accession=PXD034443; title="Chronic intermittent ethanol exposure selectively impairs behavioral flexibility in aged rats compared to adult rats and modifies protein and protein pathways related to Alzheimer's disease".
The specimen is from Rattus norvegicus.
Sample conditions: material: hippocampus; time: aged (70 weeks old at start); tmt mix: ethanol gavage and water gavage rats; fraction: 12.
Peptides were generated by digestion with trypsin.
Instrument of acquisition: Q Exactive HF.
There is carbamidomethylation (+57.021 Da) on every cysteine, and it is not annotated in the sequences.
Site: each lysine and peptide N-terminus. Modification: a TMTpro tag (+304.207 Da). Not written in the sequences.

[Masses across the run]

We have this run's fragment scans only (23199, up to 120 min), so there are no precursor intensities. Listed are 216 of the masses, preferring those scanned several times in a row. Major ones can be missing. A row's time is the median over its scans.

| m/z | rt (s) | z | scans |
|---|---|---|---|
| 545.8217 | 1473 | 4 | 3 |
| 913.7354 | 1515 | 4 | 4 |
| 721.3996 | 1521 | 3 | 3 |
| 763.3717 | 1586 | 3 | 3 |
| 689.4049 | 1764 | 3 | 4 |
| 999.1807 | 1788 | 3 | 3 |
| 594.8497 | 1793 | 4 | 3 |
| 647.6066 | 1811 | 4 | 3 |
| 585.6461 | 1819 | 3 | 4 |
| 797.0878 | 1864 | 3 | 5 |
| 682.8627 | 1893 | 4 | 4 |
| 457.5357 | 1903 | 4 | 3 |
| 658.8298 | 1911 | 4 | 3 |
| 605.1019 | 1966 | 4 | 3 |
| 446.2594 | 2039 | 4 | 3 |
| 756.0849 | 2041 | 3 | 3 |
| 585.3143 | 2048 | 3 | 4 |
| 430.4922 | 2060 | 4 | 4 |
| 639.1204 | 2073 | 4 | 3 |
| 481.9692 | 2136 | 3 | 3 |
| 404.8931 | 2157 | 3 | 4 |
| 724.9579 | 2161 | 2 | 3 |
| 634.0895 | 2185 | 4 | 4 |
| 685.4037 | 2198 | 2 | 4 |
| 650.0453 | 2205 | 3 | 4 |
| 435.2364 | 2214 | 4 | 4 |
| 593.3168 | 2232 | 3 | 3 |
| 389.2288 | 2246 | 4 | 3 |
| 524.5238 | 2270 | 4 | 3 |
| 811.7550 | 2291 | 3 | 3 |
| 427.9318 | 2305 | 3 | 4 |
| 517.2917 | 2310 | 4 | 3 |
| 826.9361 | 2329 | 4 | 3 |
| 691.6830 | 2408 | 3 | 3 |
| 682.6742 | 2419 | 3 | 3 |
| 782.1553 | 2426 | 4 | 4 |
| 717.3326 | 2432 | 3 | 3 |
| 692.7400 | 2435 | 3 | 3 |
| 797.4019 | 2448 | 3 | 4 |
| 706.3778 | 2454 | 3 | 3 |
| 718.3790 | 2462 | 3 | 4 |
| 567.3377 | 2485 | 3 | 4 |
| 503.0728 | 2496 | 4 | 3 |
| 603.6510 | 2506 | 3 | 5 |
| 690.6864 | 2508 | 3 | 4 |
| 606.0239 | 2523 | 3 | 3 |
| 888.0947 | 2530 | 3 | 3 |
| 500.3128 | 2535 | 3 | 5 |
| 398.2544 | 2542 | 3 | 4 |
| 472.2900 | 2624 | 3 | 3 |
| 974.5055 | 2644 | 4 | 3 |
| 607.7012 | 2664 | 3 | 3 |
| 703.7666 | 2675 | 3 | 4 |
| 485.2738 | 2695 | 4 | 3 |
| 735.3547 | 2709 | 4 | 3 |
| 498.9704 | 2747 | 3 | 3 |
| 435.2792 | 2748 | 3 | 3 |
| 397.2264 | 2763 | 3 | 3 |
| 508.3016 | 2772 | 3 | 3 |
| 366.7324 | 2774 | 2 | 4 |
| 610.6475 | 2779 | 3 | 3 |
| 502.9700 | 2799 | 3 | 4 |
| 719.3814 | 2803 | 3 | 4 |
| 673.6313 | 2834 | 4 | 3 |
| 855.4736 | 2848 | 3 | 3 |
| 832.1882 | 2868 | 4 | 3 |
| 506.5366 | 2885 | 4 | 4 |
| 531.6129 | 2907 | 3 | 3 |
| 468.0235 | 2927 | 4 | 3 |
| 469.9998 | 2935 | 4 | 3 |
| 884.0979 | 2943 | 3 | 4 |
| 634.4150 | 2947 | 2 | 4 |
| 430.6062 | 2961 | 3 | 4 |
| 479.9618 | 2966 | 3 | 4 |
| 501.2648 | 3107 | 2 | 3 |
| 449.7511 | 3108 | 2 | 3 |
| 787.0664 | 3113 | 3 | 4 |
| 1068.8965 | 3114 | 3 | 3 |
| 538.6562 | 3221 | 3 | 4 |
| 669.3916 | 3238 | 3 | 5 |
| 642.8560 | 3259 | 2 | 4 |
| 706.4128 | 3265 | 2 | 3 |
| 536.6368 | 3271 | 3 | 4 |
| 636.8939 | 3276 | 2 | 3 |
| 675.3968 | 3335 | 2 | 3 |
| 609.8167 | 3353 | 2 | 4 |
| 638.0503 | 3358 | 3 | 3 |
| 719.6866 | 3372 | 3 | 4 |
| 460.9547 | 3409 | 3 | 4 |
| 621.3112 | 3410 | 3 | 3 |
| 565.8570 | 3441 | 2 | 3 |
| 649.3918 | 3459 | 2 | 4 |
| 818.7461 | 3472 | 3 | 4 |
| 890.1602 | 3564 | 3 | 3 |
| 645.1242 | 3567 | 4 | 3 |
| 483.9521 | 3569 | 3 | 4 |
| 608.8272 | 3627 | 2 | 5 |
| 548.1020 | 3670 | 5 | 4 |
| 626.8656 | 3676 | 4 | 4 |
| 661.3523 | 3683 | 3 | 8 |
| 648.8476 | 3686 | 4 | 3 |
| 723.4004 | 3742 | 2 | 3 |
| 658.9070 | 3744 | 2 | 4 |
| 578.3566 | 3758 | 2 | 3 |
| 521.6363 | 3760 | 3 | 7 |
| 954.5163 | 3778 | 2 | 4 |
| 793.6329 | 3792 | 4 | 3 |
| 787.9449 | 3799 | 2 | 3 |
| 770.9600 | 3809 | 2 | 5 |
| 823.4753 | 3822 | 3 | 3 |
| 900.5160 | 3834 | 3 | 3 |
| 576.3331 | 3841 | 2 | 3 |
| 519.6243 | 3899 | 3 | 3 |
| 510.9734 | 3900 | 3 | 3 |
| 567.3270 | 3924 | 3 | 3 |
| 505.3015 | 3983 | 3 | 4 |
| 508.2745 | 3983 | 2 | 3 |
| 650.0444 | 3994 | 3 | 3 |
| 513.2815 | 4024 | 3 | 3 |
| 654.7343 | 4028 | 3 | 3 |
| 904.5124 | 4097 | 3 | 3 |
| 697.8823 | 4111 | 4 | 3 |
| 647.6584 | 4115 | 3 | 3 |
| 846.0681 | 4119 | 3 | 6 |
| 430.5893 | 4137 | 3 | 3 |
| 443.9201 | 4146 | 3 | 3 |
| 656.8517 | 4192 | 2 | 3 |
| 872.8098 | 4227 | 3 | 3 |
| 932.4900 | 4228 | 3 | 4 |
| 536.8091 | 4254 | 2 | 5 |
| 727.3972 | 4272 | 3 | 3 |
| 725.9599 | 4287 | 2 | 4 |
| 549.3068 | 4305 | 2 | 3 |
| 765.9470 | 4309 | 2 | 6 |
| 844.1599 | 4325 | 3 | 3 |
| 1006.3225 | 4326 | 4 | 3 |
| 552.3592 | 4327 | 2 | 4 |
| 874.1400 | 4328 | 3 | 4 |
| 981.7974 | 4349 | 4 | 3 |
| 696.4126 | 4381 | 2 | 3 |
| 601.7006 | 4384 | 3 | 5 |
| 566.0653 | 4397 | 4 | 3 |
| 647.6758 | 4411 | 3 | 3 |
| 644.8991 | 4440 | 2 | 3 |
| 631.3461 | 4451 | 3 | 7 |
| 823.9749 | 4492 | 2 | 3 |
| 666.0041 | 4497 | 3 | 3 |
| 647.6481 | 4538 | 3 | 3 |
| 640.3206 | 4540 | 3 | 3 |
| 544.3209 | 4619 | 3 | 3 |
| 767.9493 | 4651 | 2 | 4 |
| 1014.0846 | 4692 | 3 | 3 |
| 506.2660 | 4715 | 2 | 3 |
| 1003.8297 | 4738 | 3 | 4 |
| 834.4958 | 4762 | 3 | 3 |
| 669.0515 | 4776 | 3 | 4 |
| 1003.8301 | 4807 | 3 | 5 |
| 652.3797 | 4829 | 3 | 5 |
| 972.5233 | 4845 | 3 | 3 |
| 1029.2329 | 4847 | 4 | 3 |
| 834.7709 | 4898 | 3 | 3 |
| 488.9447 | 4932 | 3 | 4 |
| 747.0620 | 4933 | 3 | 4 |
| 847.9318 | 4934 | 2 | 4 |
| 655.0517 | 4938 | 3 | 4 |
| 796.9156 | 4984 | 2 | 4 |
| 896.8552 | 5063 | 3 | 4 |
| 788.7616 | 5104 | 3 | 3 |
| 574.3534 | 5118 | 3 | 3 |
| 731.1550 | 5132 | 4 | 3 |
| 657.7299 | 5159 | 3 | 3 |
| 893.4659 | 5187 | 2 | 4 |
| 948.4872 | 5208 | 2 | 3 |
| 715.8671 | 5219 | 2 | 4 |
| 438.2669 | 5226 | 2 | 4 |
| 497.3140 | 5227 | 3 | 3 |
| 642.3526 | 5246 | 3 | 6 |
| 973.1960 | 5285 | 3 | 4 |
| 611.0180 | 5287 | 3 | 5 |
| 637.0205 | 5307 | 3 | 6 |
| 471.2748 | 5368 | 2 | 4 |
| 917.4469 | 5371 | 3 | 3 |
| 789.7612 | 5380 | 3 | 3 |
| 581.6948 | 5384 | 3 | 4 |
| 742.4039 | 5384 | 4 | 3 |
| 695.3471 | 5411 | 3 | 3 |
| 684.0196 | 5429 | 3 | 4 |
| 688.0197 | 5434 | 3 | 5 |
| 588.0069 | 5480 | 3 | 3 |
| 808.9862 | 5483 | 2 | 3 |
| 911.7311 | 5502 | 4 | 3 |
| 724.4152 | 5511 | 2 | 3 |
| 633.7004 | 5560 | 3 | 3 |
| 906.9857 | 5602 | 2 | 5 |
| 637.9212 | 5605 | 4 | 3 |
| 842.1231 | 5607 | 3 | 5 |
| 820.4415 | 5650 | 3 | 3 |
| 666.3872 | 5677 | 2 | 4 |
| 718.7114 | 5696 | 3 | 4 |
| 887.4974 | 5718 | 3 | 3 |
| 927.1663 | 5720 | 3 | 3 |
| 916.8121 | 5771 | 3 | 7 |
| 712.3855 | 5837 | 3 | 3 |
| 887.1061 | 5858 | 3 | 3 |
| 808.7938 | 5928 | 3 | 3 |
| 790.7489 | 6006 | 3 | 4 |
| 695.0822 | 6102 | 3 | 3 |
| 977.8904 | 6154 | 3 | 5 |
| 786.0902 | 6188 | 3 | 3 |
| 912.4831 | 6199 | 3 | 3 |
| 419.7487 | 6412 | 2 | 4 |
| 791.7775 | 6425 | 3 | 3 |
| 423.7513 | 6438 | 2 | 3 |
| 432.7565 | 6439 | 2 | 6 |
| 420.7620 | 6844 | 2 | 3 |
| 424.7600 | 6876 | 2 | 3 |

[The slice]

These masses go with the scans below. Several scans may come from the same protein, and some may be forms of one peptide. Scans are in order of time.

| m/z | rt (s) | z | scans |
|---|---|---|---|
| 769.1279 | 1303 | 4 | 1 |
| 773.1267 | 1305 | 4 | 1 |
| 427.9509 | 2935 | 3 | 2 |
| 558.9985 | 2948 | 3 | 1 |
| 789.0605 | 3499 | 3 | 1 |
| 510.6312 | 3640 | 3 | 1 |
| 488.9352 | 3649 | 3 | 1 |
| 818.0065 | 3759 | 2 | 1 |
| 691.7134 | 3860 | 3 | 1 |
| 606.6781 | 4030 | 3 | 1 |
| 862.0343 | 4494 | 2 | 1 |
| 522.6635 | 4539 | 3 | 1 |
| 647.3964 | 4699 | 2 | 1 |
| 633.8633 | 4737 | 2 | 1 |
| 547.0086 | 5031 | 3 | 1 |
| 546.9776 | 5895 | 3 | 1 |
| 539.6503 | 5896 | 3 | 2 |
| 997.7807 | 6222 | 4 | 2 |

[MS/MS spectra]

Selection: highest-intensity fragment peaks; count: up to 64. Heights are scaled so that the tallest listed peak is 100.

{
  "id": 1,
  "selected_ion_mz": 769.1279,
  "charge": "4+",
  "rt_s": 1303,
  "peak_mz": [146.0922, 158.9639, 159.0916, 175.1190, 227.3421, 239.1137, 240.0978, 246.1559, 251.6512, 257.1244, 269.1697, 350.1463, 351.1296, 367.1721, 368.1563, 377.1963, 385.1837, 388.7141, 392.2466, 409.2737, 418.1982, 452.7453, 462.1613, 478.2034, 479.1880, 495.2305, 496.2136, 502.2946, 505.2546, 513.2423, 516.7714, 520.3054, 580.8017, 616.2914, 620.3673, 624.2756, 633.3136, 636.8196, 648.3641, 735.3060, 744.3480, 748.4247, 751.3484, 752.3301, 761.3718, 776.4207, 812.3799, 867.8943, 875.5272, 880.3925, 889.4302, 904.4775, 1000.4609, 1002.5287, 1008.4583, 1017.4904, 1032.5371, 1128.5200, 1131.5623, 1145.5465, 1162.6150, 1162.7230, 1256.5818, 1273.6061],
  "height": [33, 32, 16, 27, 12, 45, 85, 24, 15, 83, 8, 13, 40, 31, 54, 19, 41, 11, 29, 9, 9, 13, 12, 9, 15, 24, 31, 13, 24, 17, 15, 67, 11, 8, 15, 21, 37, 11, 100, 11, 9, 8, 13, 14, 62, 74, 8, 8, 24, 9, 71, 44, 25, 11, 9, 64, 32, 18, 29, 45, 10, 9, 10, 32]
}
ID: SQQQQQQQQQQQQQQQQQQMAR (prob. 99%)
Source protein: Nuclear receptor co-repressor 2 (Ncor2, A0A0G2JU91)
Peak assignments: b3 at 648.36; int. QQ at 257.12; b4 at 776.42; y7 at 889.43; b2 at 520.31; y8 at 1017.49; y6 at 761.37; y9 at 1145.55; b5 at 904.48; int. QQQ at 385.18; y5 at 633.31; b6 at 1032.54; y10 at 1273.61; b1 at 392.25; y1 at 175.12; y8-NH3 at 1000.46; y4 at 505.25; y2 at 246.16; y3 at 377.20; y9-NH3 at 1128.52; int. QQQQ at 513.24; a3 at 620.37; b2-H2O at 502.29; y10-NH3 at 1256.58; y6-NH3 at 744.35; a4 at 748.42; y5-NH3 at 616.29

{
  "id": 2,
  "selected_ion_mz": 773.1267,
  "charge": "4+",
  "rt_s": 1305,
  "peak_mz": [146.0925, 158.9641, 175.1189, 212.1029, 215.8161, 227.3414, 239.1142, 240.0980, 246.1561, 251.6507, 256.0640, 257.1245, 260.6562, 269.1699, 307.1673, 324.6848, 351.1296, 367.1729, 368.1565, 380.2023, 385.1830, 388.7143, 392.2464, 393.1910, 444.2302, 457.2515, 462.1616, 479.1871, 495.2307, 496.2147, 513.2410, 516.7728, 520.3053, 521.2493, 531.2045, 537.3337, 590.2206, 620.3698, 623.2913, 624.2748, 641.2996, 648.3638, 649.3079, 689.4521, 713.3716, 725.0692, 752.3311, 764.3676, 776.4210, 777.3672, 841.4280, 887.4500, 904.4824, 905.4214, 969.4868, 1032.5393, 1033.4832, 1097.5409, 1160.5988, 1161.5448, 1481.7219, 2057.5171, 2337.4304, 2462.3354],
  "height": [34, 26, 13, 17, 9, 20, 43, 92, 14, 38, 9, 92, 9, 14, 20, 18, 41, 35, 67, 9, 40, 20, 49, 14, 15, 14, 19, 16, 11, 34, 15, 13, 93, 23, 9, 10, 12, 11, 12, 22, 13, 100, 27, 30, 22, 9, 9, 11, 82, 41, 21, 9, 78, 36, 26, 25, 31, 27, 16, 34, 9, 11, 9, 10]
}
Against scan 1, this peptide measures about 16.00 Da heavier. The peaks in common include that scan's b1, b2, b3, b4, b5, b6, y1 and y2. Moved by the same mass: that scan's y3 to 393.19, y4 to 521.25, y5 to 649.31, y6 to 777.37, y7 to 905.42.
ID: SQQQQQQQQQQQQQQQQQQM(ox)AR (prob. 99%)
Source protein: Nuclear receptor co-repressor 2 (Ncor2, A0A0G2JU91)
Peak assignments: b3 at 648.36; b2 at 520.31; b4 at 776.42; b5 at 904.48; b1 at 392.25; y6 at 777.37; int. QQQ at 385.18; y7 at 905.42; y9 at 1161.54; y8 at 1033.48; y5 at 649.31; y9-CH4SO at 1097.54; y8-CH4SO at 969.49; b6 at 1032.54; y4 at 521.25; y6-CH4SO at 713.37; y7-CH4SO at 841.43; b7 at 1160.60; int. QQQQ at 513.24; y2 at 246.16; y3 at 393.19; y4-CH4SO at 457.25; y1 at 175.12; a3 at 620.37; b5-NH3 at 887.45; y12-CH4SO at 1481.72

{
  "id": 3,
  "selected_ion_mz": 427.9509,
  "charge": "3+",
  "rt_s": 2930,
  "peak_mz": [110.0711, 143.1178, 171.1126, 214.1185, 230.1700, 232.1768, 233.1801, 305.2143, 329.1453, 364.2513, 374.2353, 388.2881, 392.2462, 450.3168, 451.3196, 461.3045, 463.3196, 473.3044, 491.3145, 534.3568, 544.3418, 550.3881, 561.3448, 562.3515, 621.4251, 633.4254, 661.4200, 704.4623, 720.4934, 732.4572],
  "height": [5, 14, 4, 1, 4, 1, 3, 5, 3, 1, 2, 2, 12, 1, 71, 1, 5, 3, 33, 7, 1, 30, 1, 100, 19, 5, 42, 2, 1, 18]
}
ID: SVAVAVK (prob. 99%)
Source protein: Calmin (Clmn, A0A8I5ZQ75)
Peak assignments: b3 at 562.35; y1 at 451.32; b4 at 661.42; b2 at 491.31; y2 at 550.39; y3 at 621.43; b5 at 732.46; int. VA-CO at 143.12; b1 at 392.25; a3 at 534.36; a4 at 633.43; whole tag at 305.21; a2 at 463.32; int. VA at 171.11; b2-H2O at 473.30; a5 at 704.46; y4 at 720.49; a1 at 364.25; b3-H2O at 544.34

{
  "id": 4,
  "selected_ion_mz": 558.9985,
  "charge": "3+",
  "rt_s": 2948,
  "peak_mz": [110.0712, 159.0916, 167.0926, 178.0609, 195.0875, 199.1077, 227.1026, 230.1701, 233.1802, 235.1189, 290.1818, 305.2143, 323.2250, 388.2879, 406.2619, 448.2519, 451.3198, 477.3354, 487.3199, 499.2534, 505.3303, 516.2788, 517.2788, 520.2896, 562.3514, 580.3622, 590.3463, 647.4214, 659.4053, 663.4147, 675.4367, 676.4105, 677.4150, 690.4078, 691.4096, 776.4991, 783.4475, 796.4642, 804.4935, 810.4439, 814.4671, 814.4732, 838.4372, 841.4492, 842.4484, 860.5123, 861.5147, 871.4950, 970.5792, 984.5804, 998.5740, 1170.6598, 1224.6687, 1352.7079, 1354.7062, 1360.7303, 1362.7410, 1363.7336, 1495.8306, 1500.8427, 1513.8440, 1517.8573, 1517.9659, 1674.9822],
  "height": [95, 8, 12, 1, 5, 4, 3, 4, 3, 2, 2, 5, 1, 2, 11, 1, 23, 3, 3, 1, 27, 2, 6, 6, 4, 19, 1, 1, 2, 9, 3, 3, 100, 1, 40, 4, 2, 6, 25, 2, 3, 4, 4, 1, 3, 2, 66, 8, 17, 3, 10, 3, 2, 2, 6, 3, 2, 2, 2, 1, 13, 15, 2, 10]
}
ID: TVWLGHPEK (prob. 99%)
Source protein: Phospholipid-transporting ATPase (Atp9a, A0A8I6GI47)
Peak assignments: y3 at 677.42; immonium H at 110.07; b5 at 861.51; b3 at 691.41; b2 at 505.33; b4 at 804.49; y1 at 451.32; y2 at 580.36; a6 at 970.58; int. GH-CO at 167.09; b1 at 406.26; p at 1674.98; b6 at 998.57; a3 at 663.41; y5 at 871.50; immonium W at 159.09; y4-H2O at 796.46; whole tag at 305.21; int. GH at 195.09; a4 at 776.50; int. PE-CO at 199.11; y4 at 814.47; y2-H2O at 562.35; a2 at 477.34; y7 at 1170.66; b2-H2O at 487.32; y6 at 984.58; int. PE at 227.10; int. HP at 235.12; b8 at 1224.67; y3-H2O at 659.41

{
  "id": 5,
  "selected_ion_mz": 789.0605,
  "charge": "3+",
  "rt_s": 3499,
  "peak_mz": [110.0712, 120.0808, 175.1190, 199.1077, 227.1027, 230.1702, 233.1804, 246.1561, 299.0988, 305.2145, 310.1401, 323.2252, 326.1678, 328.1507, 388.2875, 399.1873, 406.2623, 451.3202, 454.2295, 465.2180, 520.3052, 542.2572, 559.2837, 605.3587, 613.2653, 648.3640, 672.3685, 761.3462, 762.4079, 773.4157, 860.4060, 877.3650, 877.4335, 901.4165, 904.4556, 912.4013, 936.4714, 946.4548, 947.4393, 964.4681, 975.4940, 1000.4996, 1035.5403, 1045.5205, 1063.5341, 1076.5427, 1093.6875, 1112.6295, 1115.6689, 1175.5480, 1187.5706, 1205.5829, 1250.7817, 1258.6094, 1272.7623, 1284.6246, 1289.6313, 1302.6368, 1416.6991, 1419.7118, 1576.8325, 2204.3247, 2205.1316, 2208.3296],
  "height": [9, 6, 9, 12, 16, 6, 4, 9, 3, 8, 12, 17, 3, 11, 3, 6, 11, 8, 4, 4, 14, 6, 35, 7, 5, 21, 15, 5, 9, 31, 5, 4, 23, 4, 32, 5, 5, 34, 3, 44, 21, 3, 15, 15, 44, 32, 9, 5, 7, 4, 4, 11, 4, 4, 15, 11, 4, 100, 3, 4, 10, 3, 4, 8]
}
ID: TNQNDSVPETAMTLPSEAR (prob. 99%)
Source protein: Leucine rich repeat containing 40 (Lrrc40, A0A8I6GL58)
Peak assignments: y12 at 1302.64; b7 at 1063.53; b6 at 964.47; y5 at 559.28; b6-H2O at 946.45; y8 at 904.46; y10 at 1076.54; y7 at 773.42; b5 at 877.43; b3 at 648.36; y9 at 975.49; int. PE at 227.10; b7-H2O at 1045.52; y6 at 672.37; a7 at 1035.54; b2 at 520.31; int. PE-CO at 199.11; int. PET-H2O at 310.14; b1 at 406.26; int. PET at 328.15; y11 at 1205.58; y12-H2O at 1284.62; b4 at 762.41; y2 at 246.16; y1 at 175.12; whole tag at 305.21; int. DSVP at 399.19; y5-NH3 at 542.26; b5-NH3 at 860.41; a6 at 936.47; y11-H2O at 1187.57; b9 at 1289.63; b6-NH3 at 947.44

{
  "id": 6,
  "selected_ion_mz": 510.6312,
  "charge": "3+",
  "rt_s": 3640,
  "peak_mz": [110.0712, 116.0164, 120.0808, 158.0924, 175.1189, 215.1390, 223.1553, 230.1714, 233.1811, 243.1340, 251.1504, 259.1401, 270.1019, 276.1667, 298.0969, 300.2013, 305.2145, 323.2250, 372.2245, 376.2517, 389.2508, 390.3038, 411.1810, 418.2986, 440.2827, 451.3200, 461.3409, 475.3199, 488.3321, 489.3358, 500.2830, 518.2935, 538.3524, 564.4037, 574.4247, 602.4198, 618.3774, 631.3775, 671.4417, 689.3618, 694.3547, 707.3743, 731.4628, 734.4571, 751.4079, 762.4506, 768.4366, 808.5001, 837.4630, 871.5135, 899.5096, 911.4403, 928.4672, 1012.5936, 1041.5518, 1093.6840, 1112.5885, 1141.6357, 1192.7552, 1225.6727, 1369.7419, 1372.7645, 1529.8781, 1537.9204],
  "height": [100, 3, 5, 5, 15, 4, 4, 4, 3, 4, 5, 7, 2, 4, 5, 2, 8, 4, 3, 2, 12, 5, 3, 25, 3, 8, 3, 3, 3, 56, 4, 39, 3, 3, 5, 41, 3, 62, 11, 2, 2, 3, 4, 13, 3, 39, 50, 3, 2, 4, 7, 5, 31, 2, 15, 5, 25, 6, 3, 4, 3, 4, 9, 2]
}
ID: LALCHLELTR (prob. 99%)
Source protein: FCH and mu domain containing endocytic adaptor 1 (Fcho1, D3ZIM5)
Peak assignments: immonium H at 110.07; y5 at 631.38; b2 at 489.34; y6 at 768.44; b3 at 602.42; b4 at 762.45; y4 at 518.29; y7 at 928.47; b1 at 418.30; y9 at 1112.59; y1 at 175.12; y8 at 1041.55; a4 at 734.46; y3 at 389.25; p at 1529.88; whole tag at 305.21; b5 at 899.51; y2-NH3 at 259.14; b7 at 1141.64; int. HL at 251.15; a1 at 390.30; a3 at 574.42; int. CH at 298.10; y7-NH3 at 911.44; y1-NH3 at 158.09; int. HL-CO at 223.16; a5 at 871.51; int. LE at 243.13; y2 at 276.17; y4-H2O at 500.28; int. LT at 215.14; y3-NH3 at 372.22; y6-NH3 at 751.41; int. LCH at 411.18; a2 at 461.34; int. CH-CO at 270.10; b6 at 1012.59

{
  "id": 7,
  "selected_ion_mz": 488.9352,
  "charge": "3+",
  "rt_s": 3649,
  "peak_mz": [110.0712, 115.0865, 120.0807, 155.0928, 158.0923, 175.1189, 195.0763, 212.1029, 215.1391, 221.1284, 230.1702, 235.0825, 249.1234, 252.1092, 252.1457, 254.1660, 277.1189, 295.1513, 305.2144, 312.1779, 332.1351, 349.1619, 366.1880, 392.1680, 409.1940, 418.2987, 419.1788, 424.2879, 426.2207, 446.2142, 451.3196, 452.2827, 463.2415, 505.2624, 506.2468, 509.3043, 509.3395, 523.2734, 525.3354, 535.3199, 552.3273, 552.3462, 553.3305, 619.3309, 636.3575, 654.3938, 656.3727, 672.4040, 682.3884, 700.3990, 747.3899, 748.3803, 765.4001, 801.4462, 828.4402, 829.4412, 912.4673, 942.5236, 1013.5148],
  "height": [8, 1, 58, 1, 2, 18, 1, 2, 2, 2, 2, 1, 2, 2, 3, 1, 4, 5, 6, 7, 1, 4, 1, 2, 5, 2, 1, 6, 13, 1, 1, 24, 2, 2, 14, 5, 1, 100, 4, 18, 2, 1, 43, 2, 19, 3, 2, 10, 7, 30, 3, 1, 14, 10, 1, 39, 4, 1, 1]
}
ID: FTFELPNHR (prob. 99%)
Source protein: Bridge-like lipid transfer protein family member 1 (Bltp1, F1LVK0)
Peak assignments: y4 at 523.27; immonium F at 120.08; b2 at 553.33; b4 at 829.44; b3 at 700.40; b1 at 452.28; y5 at 636.36; y1 at 175.12; b2-H2O at 535.32; y6 at 765.40; y4-NH3 at 506.25; y3 at 426.22; a4 at 801.45; a3 at 672.40; immonium H at 110.07; y2 at 312.18; b3-H2O at 682.39; a1 at 424.29; whole tag at 305.21; y3-NH3 at 409.19; y2-NH3 at 295.15; a2 at 525.34; int. FE at 277.12; y7 at 912.47; int. PNH at 349.16; y6-H2O at 747.39; y1-NH3 at 158.09; y5-NH3 at 619.33; int. TF at 249.12; int. PN at 212.10; int. TF-CO at 221.13; y4-H2O at 505.26; int. NH at 252.11; y8 at 1013.51; y6-NH3 at 748.38; b5 at 942.52

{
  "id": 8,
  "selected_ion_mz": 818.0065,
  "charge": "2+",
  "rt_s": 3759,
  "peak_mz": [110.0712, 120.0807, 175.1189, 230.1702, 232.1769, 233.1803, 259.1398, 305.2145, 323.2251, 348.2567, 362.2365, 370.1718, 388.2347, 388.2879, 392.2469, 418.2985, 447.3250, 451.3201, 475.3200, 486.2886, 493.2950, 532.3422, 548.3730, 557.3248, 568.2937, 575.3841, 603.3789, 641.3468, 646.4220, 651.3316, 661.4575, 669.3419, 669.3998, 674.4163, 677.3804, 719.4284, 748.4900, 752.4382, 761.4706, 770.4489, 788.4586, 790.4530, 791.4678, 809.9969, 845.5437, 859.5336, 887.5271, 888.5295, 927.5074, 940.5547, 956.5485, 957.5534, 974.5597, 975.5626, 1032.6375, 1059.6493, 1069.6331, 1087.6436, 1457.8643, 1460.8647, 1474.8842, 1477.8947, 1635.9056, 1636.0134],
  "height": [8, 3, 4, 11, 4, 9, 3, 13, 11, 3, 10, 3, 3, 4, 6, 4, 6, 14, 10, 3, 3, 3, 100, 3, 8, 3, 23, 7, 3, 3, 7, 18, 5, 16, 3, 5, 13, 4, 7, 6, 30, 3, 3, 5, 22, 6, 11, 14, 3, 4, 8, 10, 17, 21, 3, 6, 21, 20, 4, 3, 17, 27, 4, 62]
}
ID: GLQANVSIPK (prob. 99%)
Source protein: Bridge-like lipid transfer protein family member 1 (Bltp1, F1LVK0)
Peak assignments: y2 at 548.37; b5 at 788.46; b3 at 603.38; b8-H2O at 1069.63; b8 at 1087.64; b7 at 974.56; b4 at 674.42; y1 at 451.32; y4 at 748.49; whole tag at 305.21; b6 at 887.53; b2 at 475.32; b1 at 362.24; b7-H2O at 956.55; y3 at 661.46; a6 at 859.53; a8 at 1059.65; b5-H2O at 770.45; a2 at 447.33; a3 at 575.38; y7 at 1032.64; a4 at 646.42

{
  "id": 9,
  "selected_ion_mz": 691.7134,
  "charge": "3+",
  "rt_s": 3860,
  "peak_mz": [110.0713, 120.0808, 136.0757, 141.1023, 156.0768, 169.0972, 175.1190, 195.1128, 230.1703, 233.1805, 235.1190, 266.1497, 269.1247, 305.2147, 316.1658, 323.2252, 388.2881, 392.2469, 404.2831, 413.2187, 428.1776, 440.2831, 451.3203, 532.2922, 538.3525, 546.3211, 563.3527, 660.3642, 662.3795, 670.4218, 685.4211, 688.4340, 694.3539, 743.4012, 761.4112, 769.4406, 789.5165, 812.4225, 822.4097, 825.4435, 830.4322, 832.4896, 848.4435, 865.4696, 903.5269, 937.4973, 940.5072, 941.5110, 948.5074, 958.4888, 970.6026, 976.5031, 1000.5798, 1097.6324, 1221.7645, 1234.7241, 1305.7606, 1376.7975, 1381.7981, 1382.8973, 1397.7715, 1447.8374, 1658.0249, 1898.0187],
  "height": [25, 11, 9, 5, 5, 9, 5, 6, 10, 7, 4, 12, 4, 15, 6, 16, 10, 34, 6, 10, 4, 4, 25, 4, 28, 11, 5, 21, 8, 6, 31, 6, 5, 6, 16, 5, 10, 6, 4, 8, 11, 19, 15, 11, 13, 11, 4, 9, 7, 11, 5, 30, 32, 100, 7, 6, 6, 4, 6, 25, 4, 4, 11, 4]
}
ID: SPGNTSQPPAFFSK (prob. 99%)
Source protein: Nuclear receptor co-repressor 2 (Ncor2, A0A0G2JU91)
Peak assignments: y7 at 1097.63; b1 at 392.25; y6 at 1000.58; y3 at 685.42; b7 at 976.50; y2 at 538.35; y1 at 451.32; b4 at 660.36; y4 at 832.49; b5 at 761.41; b6 at 848.44; whole tag at 305.21; y5 at 903.53; int. PPA at 266.15; b3 at 546.32; b7-H2O at 958.49; immonium F at 120.08; b6-H2O at 830.43; int. PPAF at 413.22; int. PA at 169.10; a7 at 948.51; b5-H2O at 743.40; int. PP at 195.11; int. PAF at 316.17; int. PA-CO at 141.10; int. PGN at 269.12

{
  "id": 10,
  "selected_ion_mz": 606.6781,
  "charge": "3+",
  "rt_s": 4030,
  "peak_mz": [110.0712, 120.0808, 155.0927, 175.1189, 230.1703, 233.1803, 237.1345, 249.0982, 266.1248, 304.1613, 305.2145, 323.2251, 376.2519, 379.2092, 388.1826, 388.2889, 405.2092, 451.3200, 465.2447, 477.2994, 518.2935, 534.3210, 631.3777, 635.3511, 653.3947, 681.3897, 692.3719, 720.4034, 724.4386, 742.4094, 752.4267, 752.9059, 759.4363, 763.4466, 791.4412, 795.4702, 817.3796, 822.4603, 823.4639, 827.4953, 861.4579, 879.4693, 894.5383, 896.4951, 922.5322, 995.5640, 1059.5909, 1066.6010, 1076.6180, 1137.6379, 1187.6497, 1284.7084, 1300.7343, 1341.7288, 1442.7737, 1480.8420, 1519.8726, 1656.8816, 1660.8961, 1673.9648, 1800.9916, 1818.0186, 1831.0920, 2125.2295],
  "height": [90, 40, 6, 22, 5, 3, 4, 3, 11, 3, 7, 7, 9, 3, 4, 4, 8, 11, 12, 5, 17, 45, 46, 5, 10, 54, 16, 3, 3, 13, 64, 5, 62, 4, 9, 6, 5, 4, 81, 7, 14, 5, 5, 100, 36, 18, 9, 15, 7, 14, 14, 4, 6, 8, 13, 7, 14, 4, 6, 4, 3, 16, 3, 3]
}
ID: ATGFAAVHQLLTER (prob. 99%)
Source protein: Bridge-like lipid transfer protein family member 1 (Bltp1, F1LVK0)
Peak assignments: y7 at 896.50; immonium H at 110.07; b6 at 823.46; b5 at 752.43; y6 at 759.44; b4 at 681.39; y5 at 631.38; b3 at 534.32; immonium F at 120.08; b7 at 922.53; y1 at 175.12; y8 at 995.56; y4 at 518.29; p at 1818.02; y9 at 1066.60; y10 at 1137.64; b9 at 1187.65; y6-NH3 at 742.41; y13 at 1442.77; int. HQ at 266.12; a4 at 653.39; b1 at 376.25; b8 at 1059.59; y3 at 405.21; y12 at 1341.73; whole tag at 305.21; b10 at 1300.73; a6 at 795.47; y7-NH3 at 879.47; b2 at 477.30; a7 at 894.54; int. VH at 237.13; y3-NH3 at 388.18; b13²⁺ at 822.46; y11 at 1284.71; y2 at 304.16; int. HQL at 379.21

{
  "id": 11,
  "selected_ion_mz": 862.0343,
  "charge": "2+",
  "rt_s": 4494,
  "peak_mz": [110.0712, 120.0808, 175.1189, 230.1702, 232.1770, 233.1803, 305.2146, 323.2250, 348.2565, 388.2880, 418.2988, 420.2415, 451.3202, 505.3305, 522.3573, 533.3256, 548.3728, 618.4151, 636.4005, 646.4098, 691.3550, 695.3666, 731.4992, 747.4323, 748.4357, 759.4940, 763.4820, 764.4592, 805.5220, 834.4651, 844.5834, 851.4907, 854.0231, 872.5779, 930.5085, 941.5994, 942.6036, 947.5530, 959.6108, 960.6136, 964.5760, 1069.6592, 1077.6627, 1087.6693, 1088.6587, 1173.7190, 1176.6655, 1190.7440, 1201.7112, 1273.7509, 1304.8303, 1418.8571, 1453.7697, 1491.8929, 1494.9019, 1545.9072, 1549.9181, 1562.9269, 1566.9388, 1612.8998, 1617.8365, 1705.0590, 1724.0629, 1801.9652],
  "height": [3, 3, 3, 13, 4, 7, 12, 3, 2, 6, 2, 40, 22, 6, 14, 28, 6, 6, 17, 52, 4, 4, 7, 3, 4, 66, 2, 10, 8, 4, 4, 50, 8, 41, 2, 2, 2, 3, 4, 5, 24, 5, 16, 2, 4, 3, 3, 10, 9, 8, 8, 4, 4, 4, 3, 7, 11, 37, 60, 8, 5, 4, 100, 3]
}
ID: DILLISQNAK (prob. 99%)
Source protein: Ig gamma-2B chain C region (Igh-1a, P20761)
Peak assignments: b4 at 759.49; b3 at 646.41; y5 at 851.49; b5 at 872.58; b1 at 420.24; b2 at 533.33; y6 at 964.58; y1 at 451.32; y3 at 636.40; y7 at 1077.66; y2 at 522.36; whole tag at 305.21; y8 at 1190.74; y4 at 764.46; b8 at 1201.71; a4 at 731.50; a2 at 505.33; a3 at 618.42; b7-H2O at 1069.66; b6 isotope at 960.61; y5-NH3 at 834.47; b6 at 959.61; a5 at 844.58; y8-NH3 at 1173.72; y4-NH3 at 747.43; y6-NH3 at 947.55; b7 at 1087.67; b6-H2O isotope at 942.60; b6-H2O at 941.60

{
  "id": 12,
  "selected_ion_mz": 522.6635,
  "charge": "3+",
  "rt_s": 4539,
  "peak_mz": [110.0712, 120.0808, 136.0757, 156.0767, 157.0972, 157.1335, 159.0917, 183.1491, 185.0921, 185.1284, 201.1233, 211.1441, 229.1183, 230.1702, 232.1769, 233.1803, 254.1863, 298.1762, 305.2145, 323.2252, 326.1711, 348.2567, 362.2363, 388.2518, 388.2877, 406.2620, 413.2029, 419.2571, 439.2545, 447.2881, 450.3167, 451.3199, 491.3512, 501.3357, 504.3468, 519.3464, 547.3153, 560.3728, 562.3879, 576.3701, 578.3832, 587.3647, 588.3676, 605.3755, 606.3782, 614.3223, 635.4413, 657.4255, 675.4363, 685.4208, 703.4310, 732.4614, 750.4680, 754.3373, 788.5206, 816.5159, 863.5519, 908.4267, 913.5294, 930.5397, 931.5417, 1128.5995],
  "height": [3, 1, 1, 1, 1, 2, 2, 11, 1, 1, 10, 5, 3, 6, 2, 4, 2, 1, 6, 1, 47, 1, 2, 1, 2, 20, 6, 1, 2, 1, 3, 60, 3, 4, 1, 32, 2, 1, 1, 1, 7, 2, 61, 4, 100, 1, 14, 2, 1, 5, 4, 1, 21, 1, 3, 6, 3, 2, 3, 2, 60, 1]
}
ID: TISPLDLAK (prob. 99%)
Source protein: Poly(rC) binding protein 1 (Pcbp1, A0A8I6AH91)
Peak assignments: b3 at 606.38; b3-H2O at 588.37; b6 at 931.54; y1 at 451.32; int. PLD at 326.17; b2 at 519.35; y4 at 750.47; b1 at 406.26; y3 at 635.44; int. PL-CO at 183.15; int. IS at 201.12; a3 at 578.38; whole tag at 305.21; b5 at 816.52; int. SPLD at 413.20; int. PL at 211.14; b4-H2O at 685.42; b2-H2O at 501.34; b4 at 703.43; a2 at 491.35; b6-H2O at 913.53; int. LD at 229.12; y5 at 863.55; a5 at 788.52; int. LA-CO at 157.13; int. PLDL at 439.25; int. SP-CO at 157.10; int. ISP at 298.18; y4-H2O at 732.46; y2-H2O at 504.35; int. LA at 185.13; a4 at 675.44; int. SP at 185.09

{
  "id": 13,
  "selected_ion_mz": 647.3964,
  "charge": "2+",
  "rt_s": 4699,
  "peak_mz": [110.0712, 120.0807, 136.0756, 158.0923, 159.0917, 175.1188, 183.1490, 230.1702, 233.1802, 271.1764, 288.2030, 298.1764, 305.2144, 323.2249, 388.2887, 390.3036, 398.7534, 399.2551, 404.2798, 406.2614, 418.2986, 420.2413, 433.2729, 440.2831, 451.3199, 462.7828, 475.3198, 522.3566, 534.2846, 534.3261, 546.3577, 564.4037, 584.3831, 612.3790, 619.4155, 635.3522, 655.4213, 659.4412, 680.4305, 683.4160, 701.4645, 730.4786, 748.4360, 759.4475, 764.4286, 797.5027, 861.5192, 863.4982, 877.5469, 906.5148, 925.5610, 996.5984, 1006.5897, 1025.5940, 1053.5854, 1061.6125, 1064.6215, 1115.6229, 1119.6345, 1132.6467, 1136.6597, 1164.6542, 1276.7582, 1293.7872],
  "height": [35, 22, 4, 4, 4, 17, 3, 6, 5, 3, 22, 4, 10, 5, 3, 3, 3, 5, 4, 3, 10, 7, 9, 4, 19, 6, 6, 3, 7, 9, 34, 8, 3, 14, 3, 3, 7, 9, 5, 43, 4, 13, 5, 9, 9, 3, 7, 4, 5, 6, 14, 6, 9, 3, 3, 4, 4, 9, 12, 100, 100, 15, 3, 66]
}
ID: QILAFELR (prob. 99%)
Source protein: Bridge-like lipid transfer protein family member 1 (Bltp1, F1LVK0)
Peak assignments: p at 1293.79; b2 at 546.36; y2 at 288.20; immonium F at 120.08; y1 at 175.12; b4 at 730.48; whole tag at 305.21; b6 at 1006.59; b1 at 433.27; b3 at 659.44; y7 at 861.52; y6 at 748.44; b5 at 877.55; y1-NH3 at 158.09; y2-NH3 at 271.18; y5 at 635.35

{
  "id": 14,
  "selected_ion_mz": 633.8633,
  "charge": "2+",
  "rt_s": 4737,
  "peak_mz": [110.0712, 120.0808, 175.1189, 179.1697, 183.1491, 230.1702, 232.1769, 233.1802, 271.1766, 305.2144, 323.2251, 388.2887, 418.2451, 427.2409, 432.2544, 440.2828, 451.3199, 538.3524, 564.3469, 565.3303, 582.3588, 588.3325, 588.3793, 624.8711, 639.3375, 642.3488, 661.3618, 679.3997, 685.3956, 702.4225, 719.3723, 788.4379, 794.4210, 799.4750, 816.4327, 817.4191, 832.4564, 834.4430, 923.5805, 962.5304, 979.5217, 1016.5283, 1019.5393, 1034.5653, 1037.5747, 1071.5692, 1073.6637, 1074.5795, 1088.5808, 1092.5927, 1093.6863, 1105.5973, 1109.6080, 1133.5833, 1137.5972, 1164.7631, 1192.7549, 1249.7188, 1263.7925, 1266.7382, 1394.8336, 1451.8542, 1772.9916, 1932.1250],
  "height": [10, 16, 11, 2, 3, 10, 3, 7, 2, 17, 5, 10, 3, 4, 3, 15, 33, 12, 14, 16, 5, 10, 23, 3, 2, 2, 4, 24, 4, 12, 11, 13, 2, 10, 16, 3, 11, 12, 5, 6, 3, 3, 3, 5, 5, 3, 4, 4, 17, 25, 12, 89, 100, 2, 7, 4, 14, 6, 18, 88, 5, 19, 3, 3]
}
ID: PADMIFLR (prob. 85%) or another sequence or form (prob. 15%)
Source protein: Phospholipid-transporting ATPase (Atp9a, A0A8I6GI47)
Peak assignments: b7 at 1092.59; y5 at 679.40; whole tag at 305.21; immonium F at 120.08; y1 at 175.12; b4 at 719.37; b5 at 832.46; b3 at 588.33; b6 at 979.52; y3-NH3 at 418.25; y6 at 794.42; y2-NH3 at 271.18

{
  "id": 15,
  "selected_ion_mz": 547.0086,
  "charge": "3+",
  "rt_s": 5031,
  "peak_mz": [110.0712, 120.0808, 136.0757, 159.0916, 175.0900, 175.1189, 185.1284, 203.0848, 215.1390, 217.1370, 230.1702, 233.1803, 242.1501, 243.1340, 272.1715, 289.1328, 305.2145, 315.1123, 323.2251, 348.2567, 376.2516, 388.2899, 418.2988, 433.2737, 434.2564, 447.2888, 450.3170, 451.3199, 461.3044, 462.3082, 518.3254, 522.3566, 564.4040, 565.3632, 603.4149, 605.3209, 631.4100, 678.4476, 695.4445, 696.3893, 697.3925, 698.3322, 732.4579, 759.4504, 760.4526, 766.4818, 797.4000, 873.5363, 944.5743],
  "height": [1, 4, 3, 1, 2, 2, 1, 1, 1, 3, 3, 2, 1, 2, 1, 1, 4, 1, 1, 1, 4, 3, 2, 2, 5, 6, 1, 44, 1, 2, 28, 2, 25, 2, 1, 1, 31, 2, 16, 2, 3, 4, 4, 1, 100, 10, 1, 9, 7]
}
ID: AAALEIAMIK (prob. 99%)
Source protein: Acyl-CoA dehydrogenase family, member 10 (Acad10, A0ABZ3NNP8)
Peak assignments: b5 at 760.45; y1 at 451.32; b4 at 631.41; b3 at 518.33; y2 at 564.40; y3 at 695.44; y4 at 766.48; b6 at 873.54; b7 at 944.57; b2 at 447.29; whole tag at 305.21; a5 at 732.46; b1 at 376.25; int. LE at 243.13; int. AM-CO at 175.09; a4 at 603.41; a1 at 348.26; int. AL at 185.13; int. LE-CO at 215.14; int. AM at 203.08

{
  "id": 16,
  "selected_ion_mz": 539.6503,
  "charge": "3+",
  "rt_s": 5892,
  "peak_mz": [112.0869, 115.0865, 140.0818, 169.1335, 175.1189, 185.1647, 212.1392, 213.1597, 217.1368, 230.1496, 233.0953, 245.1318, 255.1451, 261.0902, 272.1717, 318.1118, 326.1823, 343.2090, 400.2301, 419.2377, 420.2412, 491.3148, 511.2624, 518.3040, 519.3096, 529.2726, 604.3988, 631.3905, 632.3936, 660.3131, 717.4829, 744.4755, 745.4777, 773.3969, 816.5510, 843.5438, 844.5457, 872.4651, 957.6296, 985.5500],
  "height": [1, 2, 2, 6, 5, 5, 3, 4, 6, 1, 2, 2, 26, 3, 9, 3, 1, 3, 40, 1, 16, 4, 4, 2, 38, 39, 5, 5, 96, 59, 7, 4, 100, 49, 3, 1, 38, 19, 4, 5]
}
ID: DVLLVLMEGAPR (prob. 99%)
Source protein: Probable proton-coupled zinc antiporter SLC30A3 (Slc30a3, Q6QIX3)
Peak assignments: b4 at 745.48; b3 at 632.39; y6 at 660.31; y7 at 773.40; y4 at 400.23; y5 at 529.27; b2 at 519.31; b5 at 844.55; y2-NH3 at 255.15; y8 at 872.47; b1 at 420.24; y2 at 272.17; a4 at 717.48; int. LM-CO at 217.14; a3 at 604.40; y1 at 175.12; int. VL-CO at 185.16; y9 at 985.55; b6 at 957.63; a2 at 491.31; y5-H2O at 511.26; int. VL at 213.16; int. ME at 261.09; int. MEG at 318.11; a5 at 816.55; y3 at 343.21; int. LM at 245.13; int. ME-CO at 233.10; y3-NH3 at 326.18; immonium R-NH3 at 112.09

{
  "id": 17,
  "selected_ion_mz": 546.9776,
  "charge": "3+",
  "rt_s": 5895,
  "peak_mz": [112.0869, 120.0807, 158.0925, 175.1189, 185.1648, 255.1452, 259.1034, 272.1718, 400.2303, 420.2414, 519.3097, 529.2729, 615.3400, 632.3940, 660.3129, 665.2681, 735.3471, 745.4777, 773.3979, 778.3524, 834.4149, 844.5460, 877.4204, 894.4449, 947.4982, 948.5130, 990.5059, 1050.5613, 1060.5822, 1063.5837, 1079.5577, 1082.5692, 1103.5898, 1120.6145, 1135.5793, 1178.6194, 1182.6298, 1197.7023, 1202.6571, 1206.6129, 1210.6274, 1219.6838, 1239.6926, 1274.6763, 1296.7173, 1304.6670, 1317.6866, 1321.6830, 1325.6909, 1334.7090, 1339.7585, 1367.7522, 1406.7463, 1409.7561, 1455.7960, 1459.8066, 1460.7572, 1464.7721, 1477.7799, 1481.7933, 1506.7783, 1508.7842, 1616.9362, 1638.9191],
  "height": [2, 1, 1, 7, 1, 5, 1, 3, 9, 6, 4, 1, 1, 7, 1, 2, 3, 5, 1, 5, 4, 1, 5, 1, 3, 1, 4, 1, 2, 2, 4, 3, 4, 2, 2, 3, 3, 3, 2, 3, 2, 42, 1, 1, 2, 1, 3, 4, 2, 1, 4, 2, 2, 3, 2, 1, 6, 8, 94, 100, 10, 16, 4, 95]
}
ID: unidentified

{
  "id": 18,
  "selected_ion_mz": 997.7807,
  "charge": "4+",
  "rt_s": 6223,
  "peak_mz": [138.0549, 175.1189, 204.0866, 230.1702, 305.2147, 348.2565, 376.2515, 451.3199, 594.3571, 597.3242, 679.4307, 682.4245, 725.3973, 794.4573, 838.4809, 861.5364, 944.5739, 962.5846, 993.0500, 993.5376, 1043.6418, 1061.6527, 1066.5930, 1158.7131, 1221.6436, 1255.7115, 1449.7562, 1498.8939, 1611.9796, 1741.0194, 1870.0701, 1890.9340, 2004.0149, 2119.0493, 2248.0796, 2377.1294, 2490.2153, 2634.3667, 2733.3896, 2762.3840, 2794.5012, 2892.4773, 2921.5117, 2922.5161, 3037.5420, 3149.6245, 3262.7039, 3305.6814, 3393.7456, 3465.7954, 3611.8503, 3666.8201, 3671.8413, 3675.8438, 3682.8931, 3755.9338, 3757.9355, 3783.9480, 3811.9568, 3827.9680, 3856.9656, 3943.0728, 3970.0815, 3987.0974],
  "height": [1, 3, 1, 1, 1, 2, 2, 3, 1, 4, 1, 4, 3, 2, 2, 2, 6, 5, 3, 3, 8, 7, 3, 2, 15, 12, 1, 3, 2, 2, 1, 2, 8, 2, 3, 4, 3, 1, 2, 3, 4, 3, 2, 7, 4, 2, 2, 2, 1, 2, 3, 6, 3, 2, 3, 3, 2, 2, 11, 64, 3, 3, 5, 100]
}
ID: AFAMIIDKLEEDINSSMTN(deam)STAASRPPVTLR (prob. 70%) or AFAMIIDKLEEDIN(deam)SSMTNSTAASRPPVTLR (prob. 25%)
Source protein: Poly(rC) binding protein 1 (Pcbp1, A0A8I6AH91)
Peak assignments (first sequence): y12 at 1255.71; y19 at 2004.01; y24 at 2922.52; y22 at 2377.13; y6 at 682.42; y25 at 3037.54; b8 at 1498.89; y21 at 2248.08; y23 at 2490.22; b7 at 1066.59; b29-H2O at 3682.89; b12²⁺ at 993.05; y1 at 175.12; b4 at 725.40; b9 at 1611.98; a1 at 348.26; y20 at 2119.05; y29 at 3465.80; b19 at 2733.39; y18 at 1890.93; b1 at 376.25; b10 at 1741.02; b5 at 838.48; whole tag at 305.21; b11 at 1870.07; b3 at 594.36

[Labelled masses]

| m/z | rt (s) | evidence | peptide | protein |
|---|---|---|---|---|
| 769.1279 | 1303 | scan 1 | SQQQQQQQQQQQQQQQQQQMAR | Ncor2 |
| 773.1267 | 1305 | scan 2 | SQQQQQQQQQQQQQQQQQQM(ox)AR | Ncor2 |
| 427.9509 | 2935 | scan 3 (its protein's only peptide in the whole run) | SVAVAVK | Clmn (rests on one peptide) |
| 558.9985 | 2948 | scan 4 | TVWLGHPEK | Atp9a |
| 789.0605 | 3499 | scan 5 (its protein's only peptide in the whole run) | TNQNDSVPETAMTLPSEAR | Lrrc40 (rests on one peptide) |
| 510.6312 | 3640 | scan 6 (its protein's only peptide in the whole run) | LALCHLELTR | Fcho1 (rests on one peptide) |
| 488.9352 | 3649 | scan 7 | FTFELPNHR | Bltp1 |
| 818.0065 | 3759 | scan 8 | GLQANVSIPK | Bltp1 |
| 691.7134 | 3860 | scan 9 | SPGNTSQPPAFFSK | Ncor2 |
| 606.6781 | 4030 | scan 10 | ATGFAAVHQLLTER | Bltp1 |
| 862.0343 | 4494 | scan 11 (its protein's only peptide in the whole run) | DILLISQNAK | Igh-1a (rests on one peptide) |
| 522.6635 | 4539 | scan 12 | TISPLDLAK | Pcbp1 |
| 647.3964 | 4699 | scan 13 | QILAFELR | Bltp1 |
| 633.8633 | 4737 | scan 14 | PADMIFLR | Atp9a |
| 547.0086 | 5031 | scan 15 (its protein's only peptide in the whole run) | AAALEIAMIK | Acad10 (rests on one peptide) |
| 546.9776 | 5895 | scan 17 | unknown | - |
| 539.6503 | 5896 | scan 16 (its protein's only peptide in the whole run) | DVLLVLMEGAPR | Slc30a3 (rests on one peptide) |
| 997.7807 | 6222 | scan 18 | AFAMIIDKLEEDINSSMTN(deam)STAASRPPVTLR (site uncertain) | Pcbp1 |

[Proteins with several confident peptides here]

- Scans 1, 2 and 9: 2 peptides of Nuclear receptor co-repressor 2 (Ncor2, A0A0G2JU91). These scans cover residues 493-514 and 2289-2302 of its 2546 residues.
- Scans 4 and 14: 2 peptides of Phospholipid-transporting ATPase (Atp9a, A0A8I6GI47). These scans cover residues 98-106 and 228-235 of its 1105 residues.
- Scans 7, 8, 10 and 13: 4 peptides of Bridge-like lipid transfer protein family member 1 (Bltp1, F1LVK0). These scans cover residues 379-386, 1719-1728, 3001-3009 and 3828-3841 of its 5042 residues.
- Scans 12 and 18: 2 peptides of Poly(rC) binding protein 1 (Pcbp1, A0A8I6AH91). These scans cover residues 71-101 and 229-237 of its 356 residues.